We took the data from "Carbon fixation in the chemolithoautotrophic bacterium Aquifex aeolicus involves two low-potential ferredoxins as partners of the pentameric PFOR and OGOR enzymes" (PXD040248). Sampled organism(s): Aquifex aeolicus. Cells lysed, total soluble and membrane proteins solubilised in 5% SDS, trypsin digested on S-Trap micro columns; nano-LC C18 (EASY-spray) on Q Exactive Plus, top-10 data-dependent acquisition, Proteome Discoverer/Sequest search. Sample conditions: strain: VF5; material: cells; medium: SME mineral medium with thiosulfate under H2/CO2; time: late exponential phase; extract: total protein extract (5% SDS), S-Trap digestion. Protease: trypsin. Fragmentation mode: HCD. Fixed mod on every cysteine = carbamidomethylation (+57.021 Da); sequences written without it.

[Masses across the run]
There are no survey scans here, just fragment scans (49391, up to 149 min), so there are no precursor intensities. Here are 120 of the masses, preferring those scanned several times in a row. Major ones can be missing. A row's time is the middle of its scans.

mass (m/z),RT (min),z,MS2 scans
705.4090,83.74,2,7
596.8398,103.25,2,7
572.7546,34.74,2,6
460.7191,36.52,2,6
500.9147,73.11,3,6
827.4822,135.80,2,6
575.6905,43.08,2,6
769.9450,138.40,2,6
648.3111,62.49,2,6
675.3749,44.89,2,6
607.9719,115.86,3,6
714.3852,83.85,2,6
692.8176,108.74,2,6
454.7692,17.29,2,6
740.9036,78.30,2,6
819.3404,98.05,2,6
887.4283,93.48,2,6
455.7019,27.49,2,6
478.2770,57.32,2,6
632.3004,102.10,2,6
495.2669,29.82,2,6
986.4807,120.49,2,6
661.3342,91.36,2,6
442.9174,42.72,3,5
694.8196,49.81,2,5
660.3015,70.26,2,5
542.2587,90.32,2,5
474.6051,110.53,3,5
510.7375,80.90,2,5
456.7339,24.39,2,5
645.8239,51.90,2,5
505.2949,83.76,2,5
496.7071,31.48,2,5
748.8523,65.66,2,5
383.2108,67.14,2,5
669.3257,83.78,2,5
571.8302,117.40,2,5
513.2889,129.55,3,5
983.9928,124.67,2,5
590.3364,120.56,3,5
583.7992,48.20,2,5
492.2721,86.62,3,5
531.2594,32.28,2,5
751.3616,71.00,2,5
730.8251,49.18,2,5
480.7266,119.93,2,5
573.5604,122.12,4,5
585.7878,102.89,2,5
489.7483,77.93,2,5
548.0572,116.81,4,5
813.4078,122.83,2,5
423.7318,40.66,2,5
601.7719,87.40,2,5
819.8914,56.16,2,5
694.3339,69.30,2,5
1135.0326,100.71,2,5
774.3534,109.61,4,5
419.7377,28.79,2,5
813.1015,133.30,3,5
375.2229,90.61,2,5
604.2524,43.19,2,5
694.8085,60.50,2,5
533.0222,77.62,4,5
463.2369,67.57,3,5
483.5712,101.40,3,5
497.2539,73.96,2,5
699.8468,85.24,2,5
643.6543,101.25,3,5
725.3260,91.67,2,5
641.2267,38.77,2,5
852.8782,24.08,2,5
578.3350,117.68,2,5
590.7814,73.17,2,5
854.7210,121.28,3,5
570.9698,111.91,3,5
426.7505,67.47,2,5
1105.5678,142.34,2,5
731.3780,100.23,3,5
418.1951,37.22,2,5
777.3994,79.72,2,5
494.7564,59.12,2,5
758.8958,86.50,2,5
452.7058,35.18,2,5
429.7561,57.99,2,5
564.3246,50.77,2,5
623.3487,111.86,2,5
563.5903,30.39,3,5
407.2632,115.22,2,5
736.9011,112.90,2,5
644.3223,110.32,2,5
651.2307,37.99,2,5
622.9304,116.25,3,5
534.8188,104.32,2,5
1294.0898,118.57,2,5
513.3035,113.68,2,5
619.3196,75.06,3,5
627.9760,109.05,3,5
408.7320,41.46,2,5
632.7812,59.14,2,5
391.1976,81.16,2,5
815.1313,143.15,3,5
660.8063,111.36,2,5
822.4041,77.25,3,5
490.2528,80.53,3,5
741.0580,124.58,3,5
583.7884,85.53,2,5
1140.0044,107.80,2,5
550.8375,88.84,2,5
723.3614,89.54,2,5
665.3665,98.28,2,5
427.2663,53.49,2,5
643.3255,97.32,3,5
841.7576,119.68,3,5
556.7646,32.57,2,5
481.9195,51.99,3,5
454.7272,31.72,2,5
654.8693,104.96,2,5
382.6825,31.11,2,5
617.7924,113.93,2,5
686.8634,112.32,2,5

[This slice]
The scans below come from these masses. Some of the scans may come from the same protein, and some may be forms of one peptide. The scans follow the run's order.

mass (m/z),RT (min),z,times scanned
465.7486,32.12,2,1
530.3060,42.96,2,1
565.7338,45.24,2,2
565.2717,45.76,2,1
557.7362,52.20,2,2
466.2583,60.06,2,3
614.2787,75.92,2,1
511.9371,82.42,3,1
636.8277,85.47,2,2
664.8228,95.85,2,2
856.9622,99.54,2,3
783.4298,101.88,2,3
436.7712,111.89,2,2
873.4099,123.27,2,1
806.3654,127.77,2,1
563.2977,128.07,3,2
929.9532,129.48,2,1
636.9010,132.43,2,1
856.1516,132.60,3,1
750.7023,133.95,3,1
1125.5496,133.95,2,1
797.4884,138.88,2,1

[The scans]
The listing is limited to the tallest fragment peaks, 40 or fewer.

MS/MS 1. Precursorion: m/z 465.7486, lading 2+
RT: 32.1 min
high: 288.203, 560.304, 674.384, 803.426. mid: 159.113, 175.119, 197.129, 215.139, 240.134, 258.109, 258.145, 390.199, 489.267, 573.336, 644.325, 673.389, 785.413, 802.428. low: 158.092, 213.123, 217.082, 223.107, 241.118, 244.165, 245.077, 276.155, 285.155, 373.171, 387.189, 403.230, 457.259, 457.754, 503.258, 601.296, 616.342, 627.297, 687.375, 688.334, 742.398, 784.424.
Peptide candidates:
* GAEIAVNEK, 0.99
What each peak is: 276.155 -> y2; 390.199 -> y3; 489.267 -> y4; 560.304 -> y5; 673.389 -> y6; 802.428 -> y7; 258.109 -> b3; 258.145 -> y2-H2O; 373.171 -> y3-NH3; 784.424 -> y7-H2O; 285.155 -> internal AVN
Probable second peptide in the scan: KETGIDLR (2+), giving 175.119 -> y1; 288.203 -> y2; 403.230 -> y3; 573.336 -> y5; 644.325 -> b6; 674.384 -> y6; 803.426 -> y7

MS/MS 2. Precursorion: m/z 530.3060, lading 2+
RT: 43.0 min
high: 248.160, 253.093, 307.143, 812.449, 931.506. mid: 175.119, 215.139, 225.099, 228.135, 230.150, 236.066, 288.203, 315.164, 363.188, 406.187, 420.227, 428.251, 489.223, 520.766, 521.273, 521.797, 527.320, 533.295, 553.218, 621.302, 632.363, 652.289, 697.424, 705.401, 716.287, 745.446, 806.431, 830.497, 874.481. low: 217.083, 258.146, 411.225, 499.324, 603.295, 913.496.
Peptide candidates:
* KGEIVGIDTK, 0.99
What each peak is: 248.160 -> y2; 363.188 -> y3; 533.295 -> y5; 632.363 -> y6; 745.446 -> y7; 874.481 -> y8; 931.506 -> y9; 315.164 -> b3; 428.251 -> b4; 527.320 -> b5; 697.424 -> b7; 812.449 -> b8; 913.496 -> b9; 230.150 -> y2-H2O; 258.146 -> y5-H2O²⁺; 411.225 -> b4-NH3; 499.324 -> a5; 521.797 -> precursor-NH3²⁺; 217.083 -> internal DT

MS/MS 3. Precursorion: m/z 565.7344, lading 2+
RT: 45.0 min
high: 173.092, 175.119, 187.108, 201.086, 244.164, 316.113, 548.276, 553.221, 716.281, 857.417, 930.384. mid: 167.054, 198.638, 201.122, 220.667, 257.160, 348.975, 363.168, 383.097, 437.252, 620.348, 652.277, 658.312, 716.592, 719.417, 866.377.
Peptide candidates:
* AEDVYM(ox)CAR, 0.99
What each peak is: 175.119 -> y1; 553.221 -> y4; 716.281 -> y5; 930.384 -> y7; 201.086 -> b2; 316.113 -> b3; 866.377 -> y7-CH4SO; 173.092 -> a2

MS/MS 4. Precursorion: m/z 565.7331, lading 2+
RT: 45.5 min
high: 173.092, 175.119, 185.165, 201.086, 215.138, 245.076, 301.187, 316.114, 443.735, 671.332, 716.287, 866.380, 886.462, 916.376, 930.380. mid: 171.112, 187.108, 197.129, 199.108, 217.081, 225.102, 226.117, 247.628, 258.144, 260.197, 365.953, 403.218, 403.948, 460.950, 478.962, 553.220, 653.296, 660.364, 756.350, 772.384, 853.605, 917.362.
The same precursor as scan 3 and at about the same time. Recurring here: scan 3's b2, b3, y1, y4, y5 and y7.
Peptide candidates:
* AEDVYM(ox)CAR, 0.99
What each peak is: 175.119 -> y1; 553.220 -> y4; 716.287 -> y5; 930.380 -> y7; 201.086 -> b2; 316.114 -> b3; 866.380 -> y7-CH4SO; 173.092 -> a2

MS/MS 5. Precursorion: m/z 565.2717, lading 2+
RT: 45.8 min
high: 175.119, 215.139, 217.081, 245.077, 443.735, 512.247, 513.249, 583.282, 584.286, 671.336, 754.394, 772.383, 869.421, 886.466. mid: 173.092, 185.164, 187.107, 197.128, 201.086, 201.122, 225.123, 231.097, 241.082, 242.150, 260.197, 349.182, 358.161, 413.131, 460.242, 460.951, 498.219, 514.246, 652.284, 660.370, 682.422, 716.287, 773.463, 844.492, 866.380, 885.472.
Peptide candidates:
* DEITPNPTDK, 0.85
* anything else, 0.15
What each peak is: 460.242 -> y4; 671.336 -> y6; 772.383 -> y7; 885.472 -> y8; 245.077 -> b2; 358.161 -> b3; 217.081 -> a2

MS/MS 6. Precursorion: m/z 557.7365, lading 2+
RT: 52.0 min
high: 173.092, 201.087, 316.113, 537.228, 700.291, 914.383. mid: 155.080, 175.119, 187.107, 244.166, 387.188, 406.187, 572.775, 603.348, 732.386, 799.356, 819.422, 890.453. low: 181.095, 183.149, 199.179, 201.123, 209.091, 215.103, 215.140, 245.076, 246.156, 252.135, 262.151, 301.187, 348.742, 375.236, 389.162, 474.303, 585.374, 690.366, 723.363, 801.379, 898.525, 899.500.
Compared with scan 4, this peptide measures about 15.99 Da lighter. The peaks in common include scan 4's b2, b3 and y1. Shifted by that mass: that scan's y4 to 537.228, y5 to 700.291, y7 to 914.383.
Peptide candidates:
* AEDVYMCAR, 0.99
What each peak is: 175.119 -> y1; 246.156 -> y2; 406.187 -> y3; 537.228 -> y4; 700.291 -> y5; 799.356 -> y6; 914.383 -> y7; 201.087 -> b2; 316.113 -> b3; 389.162 -> y3-NH3; 173.092 -> a2; 187.107 -> internal DV-CO; 215.103 -> internal DV; 245.076 -> internal ED

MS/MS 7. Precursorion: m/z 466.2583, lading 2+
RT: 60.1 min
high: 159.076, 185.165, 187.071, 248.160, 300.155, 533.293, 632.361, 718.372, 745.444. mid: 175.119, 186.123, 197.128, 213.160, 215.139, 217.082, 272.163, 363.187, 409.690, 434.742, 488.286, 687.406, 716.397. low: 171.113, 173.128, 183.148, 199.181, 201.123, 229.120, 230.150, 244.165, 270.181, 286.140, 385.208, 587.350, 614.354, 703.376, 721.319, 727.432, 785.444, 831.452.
Relative to scan 2, this peptide measures about 128.10 Da lighter. Recurring here: that scan's y2, y3, y5, y6 and y7. Shifted by that mass: that scan's b3 to 187.071 (b2 here), b4 to 300.155 (b3 here).
Peptide candidates:
* GEIVGIDTK, 0.99
What each peak is: 248.160 -> y2; 363.187 -> y3; 533.293 -> y5; 632.361 -> y6; 745.444 -> y7; 187.071 -> b2; 300.155 -> b3; 230.150 -> y2-H2O; 614.354 -> y6-H2O; 727.432 -> y7-H2O; 159.076 -> a2; 272.163 -> a3; 171.113 -> internal GI; 185.165 -> internal IV-CO; 201.123 -> internal ID-CO; 213.160 -> internal IV; 217.082 -> internal DT; 229.120 -> internal ID; 270.181 -> internal IVG; 286.140 -> internal GID; 385.208 -> internal VGID

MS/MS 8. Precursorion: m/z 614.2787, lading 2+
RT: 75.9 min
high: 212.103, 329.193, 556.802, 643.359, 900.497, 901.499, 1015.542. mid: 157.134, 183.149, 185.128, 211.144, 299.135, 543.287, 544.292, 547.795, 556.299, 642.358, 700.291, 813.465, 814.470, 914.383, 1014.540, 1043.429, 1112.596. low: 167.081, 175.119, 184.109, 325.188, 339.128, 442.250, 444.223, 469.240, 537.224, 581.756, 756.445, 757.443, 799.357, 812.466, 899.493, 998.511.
Relative to scan 6, the neutral mass is about 113.08 Da heavier. The peaks in common include scan 6's y1, y4, y5, y6 and y7.
Peptide candidates:
* LAEDVYMCAR, 0.90
What each peak is: 175.119 -> y1; 537.224 -> y4; 700.291 -> y5; 799.357 -> y6; 914.383 -> y7; 1043.429 -> y8; 185.128 -> b2; 157.134 -> a2

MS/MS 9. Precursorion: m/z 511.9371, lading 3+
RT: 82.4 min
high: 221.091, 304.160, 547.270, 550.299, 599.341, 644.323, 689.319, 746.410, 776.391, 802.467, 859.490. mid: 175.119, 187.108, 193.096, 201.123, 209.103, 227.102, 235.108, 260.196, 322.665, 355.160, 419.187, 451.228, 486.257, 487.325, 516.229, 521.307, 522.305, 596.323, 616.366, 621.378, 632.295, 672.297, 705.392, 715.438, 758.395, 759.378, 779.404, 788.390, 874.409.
Peptide candidates: unknown
Seems to contain ions of: HALEVPELPPSTDK (3+), giving 209.103 -> b2; 451.228 -> b4; 547.270 -> y5; 550.299 -> b5; 644.323 -> y6; 776.391 -> b7

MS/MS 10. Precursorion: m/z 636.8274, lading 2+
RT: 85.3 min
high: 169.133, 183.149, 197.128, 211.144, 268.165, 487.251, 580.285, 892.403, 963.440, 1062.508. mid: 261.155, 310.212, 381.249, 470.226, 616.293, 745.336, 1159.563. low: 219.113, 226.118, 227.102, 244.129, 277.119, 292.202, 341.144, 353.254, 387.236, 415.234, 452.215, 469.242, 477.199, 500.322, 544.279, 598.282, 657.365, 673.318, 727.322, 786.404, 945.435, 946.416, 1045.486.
Peptide candidates:
* LPVAFEEPENK, 0.99
What each peak is: 261.155 -> y2; 487.251 -> y4; 616.293 -> y5; 745.336 -> y6; 892.403 -> y7; 963.440 -> y8; 1062.508 -> y9; 1159.563 -> y10; 580.285 -> y10²⁺; 211.144 -> b2; 310.212 -> b3; 381.249 -> b4; 657.365 -> b6; 786.404 -> b7; 244.129 -> y2-NH3; 469.242 -> y4-H2O; 470.226 -> y4-NH3; 598.282 -> y5-H2O; 727.322 -> y6-H2O; 945.435 -> y8-H2O; 946.416 -> y8-NH3; 1045.486 -> y9-NH3; 292.202 -> b3-H2O; 183.149 -> a2; 353.254 -> a4; 169.133 -> internal PV-CO; 197.128 -> internal PV; 219.113 -> internal AF; 227.102 -> internal EP; 268.165 -> internal PVA; 277.119 -> internal FE; 341.144 -> internal PEN; 415.234 -> internal PVAF; 477.199 -> internal AFEE; 544.279 -> internal PVAFE; 673.318 -> internal PVAFEE

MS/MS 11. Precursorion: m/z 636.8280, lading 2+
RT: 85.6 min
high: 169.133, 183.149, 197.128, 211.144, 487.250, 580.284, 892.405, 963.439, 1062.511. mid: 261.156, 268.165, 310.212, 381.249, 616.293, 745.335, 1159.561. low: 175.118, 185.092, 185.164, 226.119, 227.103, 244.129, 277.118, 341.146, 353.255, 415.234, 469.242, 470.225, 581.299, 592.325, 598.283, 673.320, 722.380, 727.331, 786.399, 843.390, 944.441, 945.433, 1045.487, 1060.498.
Same precursor as scan 10 and at about the same time. Shared peaks include scan 10's y4, y5, y6, y7, y8, y9, y10 and y10²⁺.
Peptide candidates:
* LPVAFEEPENK, 0.99
What each peak is: 261.156 -> y2; 487.250 -> y4; 616.293 -> y5; 745.335 -> y6; 892.405 -> y7; 963.439 -> y8; 1062.511 -> y9; 1159.561 -> y10; 580.284 -> y10²⁺; 211.144 -> b2; 310.212 -> b3; 381.249 -> b4; 786.399 -> b7; 244.129 -> y2-NH3; 469.242 -> y4-H2O; 470.225 -> y4-NH3; 598.283 -> y5-H2O; 727.331 -> y6-H2O; 945.433 -> y8-H2O; 1045.487 -> y9-NH3; 183.149 -> a2; 353.255 -> a4; 169.133 -> internal PV-CO; 197.128 -> internal PV; 227.103 -> internal EP; 268.165 -> internal PVA; 277.118 -> internal FE; 341.146 -> internal PEN; 415.234 -> internal PVAF; 673.320 -> internal PVAFEE

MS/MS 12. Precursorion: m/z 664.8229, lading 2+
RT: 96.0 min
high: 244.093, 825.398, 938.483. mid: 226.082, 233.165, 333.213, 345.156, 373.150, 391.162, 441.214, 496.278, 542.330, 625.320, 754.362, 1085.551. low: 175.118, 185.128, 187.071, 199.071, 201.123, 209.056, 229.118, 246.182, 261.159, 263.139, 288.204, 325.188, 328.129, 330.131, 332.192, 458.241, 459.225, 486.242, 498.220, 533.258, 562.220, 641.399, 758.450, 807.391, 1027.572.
Peptide candidates:
* ENFIAEEYSVK, 0.99
What each peak is: 246.182 -> y2; 333.213 -> y3; 496.278 -> y4; 625.320 -> y5; 754.362 -> y6; 825.398 -> y7; 938.483 -> y8; 1085.551 -> y9; 244.093 -> b2; 391.162 -> b3; 807.391 -> y7-H2O; 226.082 -> b2-H2O; 373.150 -> b3-H2O; 185.128 -> internal IA; 233.165 -> internal FI-CO; 261.159 -> internal FI; 330.131 -> internal AEE

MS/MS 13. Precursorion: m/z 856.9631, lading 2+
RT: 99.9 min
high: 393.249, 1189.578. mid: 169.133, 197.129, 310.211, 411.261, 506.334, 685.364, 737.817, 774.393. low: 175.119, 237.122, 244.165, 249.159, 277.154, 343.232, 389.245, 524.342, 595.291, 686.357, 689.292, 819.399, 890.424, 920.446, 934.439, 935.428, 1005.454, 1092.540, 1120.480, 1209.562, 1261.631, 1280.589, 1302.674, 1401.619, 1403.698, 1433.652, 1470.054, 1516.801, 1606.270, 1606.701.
Peptide candidates:
* PVITIPTTAGTGSEVNR, 0.99
What each peak is: 175.119 -> y1; 819.399 -> y8; 890.424 -> y9; 1092.540 -> y11; 1189.578 -> y12; 595.291 -> y12²⁺; 1302.674 -> y13; 1403.698 -> y14; 1516.801 -> y15; 197.129 -> b2; 310.211 -> b3; 411.261 -> b4; 524.342 -> b5; 393.249 -> b4-H2O; 506.334 -> b5-H2O; 169.133 -> a2

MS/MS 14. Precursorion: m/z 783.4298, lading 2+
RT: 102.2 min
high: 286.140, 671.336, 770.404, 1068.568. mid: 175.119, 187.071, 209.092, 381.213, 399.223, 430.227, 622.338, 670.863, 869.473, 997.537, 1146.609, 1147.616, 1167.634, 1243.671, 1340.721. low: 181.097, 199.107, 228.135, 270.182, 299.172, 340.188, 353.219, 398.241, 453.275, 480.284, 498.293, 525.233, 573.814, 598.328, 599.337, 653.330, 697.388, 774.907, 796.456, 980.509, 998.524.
Peptide candidates:
* EGVLVAQVVPGSPADK, 0.99
What each peak is: 430.227 -> y4; 671.336 -> y7; 770.404 -> y8; 869.473 -> y9; 997.537 -> y10; 1068.568 -> y11; 1167.634 -> y12; 187.071 -> b2; 286.140 -> b3; 399.223 -> b4; 498.293 -> b5; 697.388 -> b7; 796.456 -> b8; 653.330 -> y7-H2O; 980.509 -> y10-NH3; 381.213 -> b4-H2O; 480.284 -> b5-H2O; 228.135 -> internal QV; 270.182 -> internal GVL; 299.172 -> internal VAQ; 353.219 -> internal VVPG; 398.241 -> internal VAQV; 525.233 -> internal PGSPAD

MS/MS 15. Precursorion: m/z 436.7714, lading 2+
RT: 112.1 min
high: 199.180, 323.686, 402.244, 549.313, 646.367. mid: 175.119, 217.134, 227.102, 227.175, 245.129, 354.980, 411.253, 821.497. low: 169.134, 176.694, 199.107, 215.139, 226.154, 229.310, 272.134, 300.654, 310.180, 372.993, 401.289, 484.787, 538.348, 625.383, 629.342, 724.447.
Peptide candidates:
* LIPFLNR, 0.95
What each peak is: 175.119 -> y1; 402.244 -> y3; 549.313 -> y4; 646.367 -> y5; 323.686 -> y5²⁺; 227.175 -> b2; 272.134 -> y2-NH3; 629.342 -> y5-NH3; 199.180 -> a2; 217.134 -> internal PF-CO; 245.129 -> internal PF

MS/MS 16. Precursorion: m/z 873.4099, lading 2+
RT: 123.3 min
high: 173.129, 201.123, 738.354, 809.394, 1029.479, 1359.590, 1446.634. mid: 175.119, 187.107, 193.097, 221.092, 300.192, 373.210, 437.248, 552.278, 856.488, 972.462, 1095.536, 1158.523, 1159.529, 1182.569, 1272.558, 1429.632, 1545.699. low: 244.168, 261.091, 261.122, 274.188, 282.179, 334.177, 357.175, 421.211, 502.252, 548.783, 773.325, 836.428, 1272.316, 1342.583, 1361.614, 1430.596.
Peptide candidates:
* SIVSSNEGYAWDYVR, 0.99
What each peak is: 175.119 -> y1; 274.188 -> y2; 437.248 -> y3; 552.278 -> y4; 738.354 -> y5; 809.394 -> y6; 972.462 -> y7; 1029.479 -> y8; 1158.523 -> y9; 1272.558 -> y10; 1359.590 -> y11; 1446.634 -> y12; 1545.699 -> y13; 201.123 -> b2; 300.192 -> b3; 1342.583 -> y11-NH3; 282.179 -> b3-H2O; 173.129 -> a2; 187.107 -> internal VS; 193.097 -> internal GY-CO; 221.092 -> internal GY; 1159.529 -> y9 iso1

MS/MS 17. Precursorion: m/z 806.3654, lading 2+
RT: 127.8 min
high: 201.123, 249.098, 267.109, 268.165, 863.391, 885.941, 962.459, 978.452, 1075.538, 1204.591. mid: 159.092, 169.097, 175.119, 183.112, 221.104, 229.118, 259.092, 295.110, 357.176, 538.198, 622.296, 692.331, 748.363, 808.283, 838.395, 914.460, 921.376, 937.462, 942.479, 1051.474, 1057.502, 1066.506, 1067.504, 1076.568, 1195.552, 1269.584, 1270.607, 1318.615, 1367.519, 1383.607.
Peptide candidates:
* EVGMEEVEELYER, 0.98
What each peak is: 175.119 -> y1; 838.395 -> y6; 937.462 -> y7; 1066.506 -> y8; 1195.552 -> y9; 1383.607 -> y11; 229.118 -> b2; 692.331 -> y5-NH3; 201.123 -> a2; 1067.504 -> y8 iso1

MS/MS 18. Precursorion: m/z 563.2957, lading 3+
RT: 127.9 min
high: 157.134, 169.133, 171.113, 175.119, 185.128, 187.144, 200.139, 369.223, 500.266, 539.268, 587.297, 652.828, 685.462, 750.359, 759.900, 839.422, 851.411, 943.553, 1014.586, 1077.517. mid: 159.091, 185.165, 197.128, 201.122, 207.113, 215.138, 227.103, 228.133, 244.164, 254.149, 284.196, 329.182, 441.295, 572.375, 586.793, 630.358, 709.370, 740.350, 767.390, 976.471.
Peptide candidates:
* VALVDPELTYSMPPR, 0.99
What each peak is: 175.119 -> y1; 369.223 -> y3; 500.266 -> y4; 587.297 -> y5; 750.359 -> y6; 851.411 -> y7; 171.113 -> b2; 284.196 -> b3; 586.793 -> y10-H2O²⁺

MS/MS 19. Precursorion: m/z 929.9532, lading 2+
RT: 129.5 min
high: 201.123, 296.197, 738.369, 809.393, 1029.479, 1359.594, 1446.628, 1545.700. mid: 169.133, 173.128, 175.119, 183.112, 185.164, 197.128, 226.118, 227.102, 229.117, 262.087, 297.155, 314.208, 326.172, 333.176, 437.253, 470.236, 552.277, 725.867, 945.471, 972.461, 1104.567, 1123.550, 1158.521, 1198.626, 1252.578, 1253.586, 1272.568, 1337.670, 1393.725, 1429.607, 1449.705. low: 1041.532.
Relative to scan 16, the neutral mass is about 113.09 Da heavier. The peaks in common include that scan's y6, y7, y8, y9, y10, y11, y12 and y13. Moved by the same mass: that scan's b2 to 314.208 (b3 here).
Peptide candidates:
* ISIVSSNEGYAWDYVR, 0.99
What each peak is: 175.119 -> y1; 437.253 -> y3; 552.277 -> y4; 809.393 -> y6; 972.461 -> y7; 1029.479 -> y8; 1158.521 -> y9; 1272.568 -> y10; 1359.594 -> y11; 1446.628 -> y12; 1545.700 -> y13; 201.123 -> b2; 314.208 -> b3; 1429.607 -> y12-NH3; 183.112 -> b2-H2O; 296.197 -> b3-H2O; 173.128 -> a2

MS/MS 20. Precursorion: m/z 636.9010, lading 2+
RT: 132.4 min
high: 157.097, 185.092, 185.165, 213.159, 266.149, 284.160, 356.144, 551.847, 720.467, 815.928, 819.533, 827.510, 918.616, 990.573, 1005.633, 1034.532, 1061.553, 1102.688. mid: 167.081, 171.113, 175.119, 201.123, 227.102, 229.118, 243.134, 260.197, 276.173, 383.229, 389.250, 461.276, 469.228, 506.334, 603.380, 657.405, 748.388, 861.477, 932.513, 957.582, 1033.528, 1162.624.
Peptide candidates:
* VAPSVVTIFVIK, 0.99
What each peak is: 260.197 -> y2; 506.334 -> y4; 720.467 -> y6; 819.533 -> y7; 1005.633 -> y9; 1102.688 -> y10; 551.847 -> y10²⁺; 171.113 -> b2; 266.149 -> internal PSV-H2O; 284.160 -> internal PSV; 383.229 -> internal PSVV; 461.276 -> internal VTIF
Probable second peptide in the scan: LVEAIMEIVEK (2+), giving 213.159 -> b2; 748.388 -> y6; 861.477 -> y7; 932.513 -> y8; 1061.553 -> y9

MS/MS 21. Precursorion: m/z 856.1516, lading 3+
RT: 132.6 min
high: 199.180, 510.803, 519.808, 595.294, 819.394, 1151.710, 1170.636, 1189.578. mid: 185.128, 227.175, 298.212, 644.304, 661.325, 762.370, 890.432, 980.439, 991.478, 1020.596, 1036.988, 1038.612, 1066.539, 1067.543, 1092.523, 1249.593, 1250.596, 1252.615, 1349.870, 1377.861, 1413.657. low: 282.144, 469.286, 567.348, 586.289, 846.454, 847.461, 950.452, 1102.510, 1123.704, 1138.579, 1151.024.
Compared with scan 13, this peptide measures about 853.52 Da heavier. Shared peaks include that scan's y8, y9, y11, y12 and y12²⁺. Shifted by that mass: scan 13's b5 to 1377.861 (b12 here).
Peptide candidates:
* LIPFLNRPVITIPTTAGTGSEVNR, 0.90
What each peak is: 661.325 -> y6; 762.370 -> y7; 819.394 -> y8; 890.432 -> y9; 991.478 -> y10; 1092.523 -> y11; 1189.578 -> y12; 595.294 -> y12²⁺; 1170.636 -> y22²⁺; 227.175 -> b2; 1377.861 -> b12; 586.289 -> y5-H2O; 644.304 -> y6-NH3; 199.180 -> a2; 1349.870 -> a12

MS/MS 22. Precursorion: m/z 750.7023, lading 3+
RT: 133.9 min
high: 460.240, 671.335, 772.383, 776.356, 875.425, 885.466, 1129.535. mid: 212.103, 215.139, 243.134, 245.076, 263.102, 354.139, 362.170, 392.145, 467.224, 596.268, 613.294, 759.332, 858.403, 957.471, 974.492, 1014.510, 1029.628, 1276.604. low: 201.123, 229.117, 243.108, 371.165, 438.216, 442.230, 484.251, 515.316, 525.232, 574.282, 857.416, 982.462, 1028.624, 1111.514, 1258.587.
Relative to scan 5, this peptide measures about 1120.56 Da heavier. Recurring here: scan 5's y4, y6, y7 and y8.
Peptide candidates:
* QNQIEYVVFDEITPNPTDK, 0.99
What each peak is: 460.240 -> y4; 574.282 -> y5; 671.335 -> y6; 772.383 -> y7; 885.466 -> y8; 1014.510 -> y9; 1129.535 -> y10; 1276.604 -> y11; 243.108 -> b2; 371.165 -> b3; 484.251 -> b4; 613.294 -> b5; 776.356 -> b6; 875.425 -> b7; 974.492 -> b8; 442.230 -> y4-H2O; 1258.587 -> y11-H2O; 354.139 -> b3-NH3; 467.224 -> b4-NH3; 596.268 -> b5-NH3; 759.332 -> b6-NH3; 857.416 -> b7-H2O; 858.403 -> b7-NH3; 957.471 -> b8-NH3; 212.103 -> internal PN; 215.139 -> internal IT; 243.134 -> internal IE; 245.076 -> internal DE; 263.102 -> internal FD; 362.170 -> internal VFD; 392.145 -> internal FDE; 525.232 -> internal PNPTD

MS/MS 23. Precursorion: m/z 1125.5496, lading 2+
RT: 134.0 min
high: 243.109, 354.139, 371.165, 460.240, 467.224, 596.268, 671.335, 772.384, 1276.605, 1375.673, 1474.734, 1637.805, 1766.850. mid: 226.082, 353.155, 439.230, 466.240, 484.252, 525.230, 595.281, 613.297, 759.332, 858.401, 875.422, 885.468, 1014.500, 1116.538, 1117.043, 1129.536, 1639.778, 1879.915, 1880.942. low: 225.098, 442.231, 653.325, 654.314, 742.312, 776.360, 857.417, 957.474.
The same neutral mass as scan 22, at another charge and at about the same time. The peaks in common include that scan's b7, y4, y6, y7, y8, y9, y10 and y11.
Peptide candidates:
* QNQIEYVVFDEITPNPTDK, 0.99
What each peak is: 460.240 -> y4; 671.335 -> y6; 772.384 -> y7; 885.468 -> y8; 1014.500 -> y9; 1129.536 -> y10; 1276.605 -> y11; 1375.673 -> y12; 1474.734 -> y13; 1637.805 -> y14; 1766.850 -> y15; 1879.915 -> y16; 243.109 -> b2; 371.165 -> b3; 484.252 -> b4; 613.297 -> b5; 776.360 -> b6; 875.422 -> b7; 442.231 -> y4-H2O; 653.325 -> y6-H2O; 654.314 -> y6-NH3; 225.098 -> b2-H2O; 226.082 -> b2-NH3; 353.155 -> b3-H2O; 354.139 -> b3-NH3; 466.240 -> b4-H2O; 467.224 -> b4-NH3; 595.281 -> b5-H2O; 596.268 -> b5-NH3; 759.332 -> b6-NH3; 857.417 -> b7-H2O; 858.401 -> b7-NH3; 957.474 -> b8-NH3; 1116.538 -> precursor-H2O²⁺; 1117.043 -> precursor-NH3²⁺; 525.230 -> internal PNPTD

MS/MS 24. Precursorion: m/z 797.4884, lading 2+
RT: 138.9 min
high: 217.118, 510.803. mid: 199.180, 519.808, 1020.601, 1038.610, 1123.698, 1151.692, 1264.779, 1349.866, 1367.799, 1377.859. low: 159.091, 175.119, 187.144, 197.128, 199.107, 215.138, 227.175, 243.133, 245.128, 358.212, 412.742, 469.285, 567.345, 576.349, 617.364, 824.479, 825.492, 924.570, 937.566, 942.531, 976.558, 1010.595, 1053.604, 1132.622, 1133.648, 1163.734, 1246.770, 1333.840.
Against scan 15, the neutral mass is about 721.43 Da heavier. The peaks in common include that scan's b2. Moved by the same mass: that scan's y3 to 1123.698 (y10 here), y5 to 1367.799 (y12 here).
Peptide candidates:
* LIPFLNRPVITIPT, 0.90
What each peak is: 217.118 -> y2; 1010.595 -> y9; 1123.698 -> y10; 1367.799 -> y12; 227.175 -> b2; 1163.734 -> b10; 1264.779 -> b11; 1377.859 -> b12; 199.107 -> y2-H2O; 1246.770 -> b11-H2O; 199.180 -> a2; 1349.866 -> a12; 187.144 -> internal IT-CO; 197.128 -> internal PV; 215.138 -> internal IT; 245.128 -> internal PF; 358.212 -> internal IPF

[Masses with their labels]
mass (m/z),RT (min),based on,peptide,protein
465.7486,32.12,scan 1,GAEIAVNEK,dhaT
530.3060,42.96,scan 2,KGEIVGIDTK,htrA
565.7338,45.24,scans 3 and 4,AEDVYM(ox)CAR,dhaT
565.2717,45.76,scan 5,DEITPNPTDK,dhaT
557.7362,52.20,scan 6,AEDVYMCAR,dhaT
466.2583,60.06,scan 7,GEIVGIDTK,htrA
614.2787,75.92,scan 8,LAEDVYMCAR,dhaT
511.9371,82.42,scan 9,unassigned,-
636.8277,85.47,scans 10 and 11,LPVAFEEPENK,dhaT
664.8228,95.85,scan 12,ENFIAEEYSVK,dhaT
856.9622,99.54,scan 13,PVITIPTTAGTGSEVNR,dhaT
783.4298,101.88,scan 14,EGVLVAQVVPGSPADK,htrA
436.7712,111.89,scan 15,LIPFLNR,dhaT
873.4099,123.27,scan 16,SIVSSNEGYAWDYVR,dhaT
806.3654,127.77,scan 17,EVGMEEVEELYER,dhaT
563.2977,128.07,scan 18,VALVDPELTYSMPPR,dhaT
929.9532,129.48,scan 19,ISIVSSNEGYAWDYVR,dhaT
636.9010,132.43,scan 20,VAPSVVTIFVIK,htrA
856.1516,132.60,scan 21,LIPFLNRPVITIPTTAGTGSEVNR,dhaT
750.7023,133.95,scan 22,QNQIEYVVFDEITPNPTDK,dhaT
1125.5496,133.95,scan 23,QNQIEYVVFDEITPNPTDK,dhaT
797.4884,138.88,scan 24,LIPFLNRPVITIPT,dhaT

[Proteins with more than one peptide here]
- Scans 1, 3, 4, 5, 6, 8, 10, 11, 12, 13, 15, 16, 17, 18, 19, 21, 22, 23 and 24: 15 peptides of 1,3 propanediol dehydrogenase (dhaT, O67218). These scans cover residues 57-75, 80-88, 107-122, 129-152, 176-190, 212-222, 231-241, 351-360 and 369-381 of its 387 residues.
- Scans 2, 7, 14 and 20: 4 peptides of Periplasmic serine protease (htrA, O67436). These scans cover residues 34-45, 116-125 and 276-291 of its 453 residues.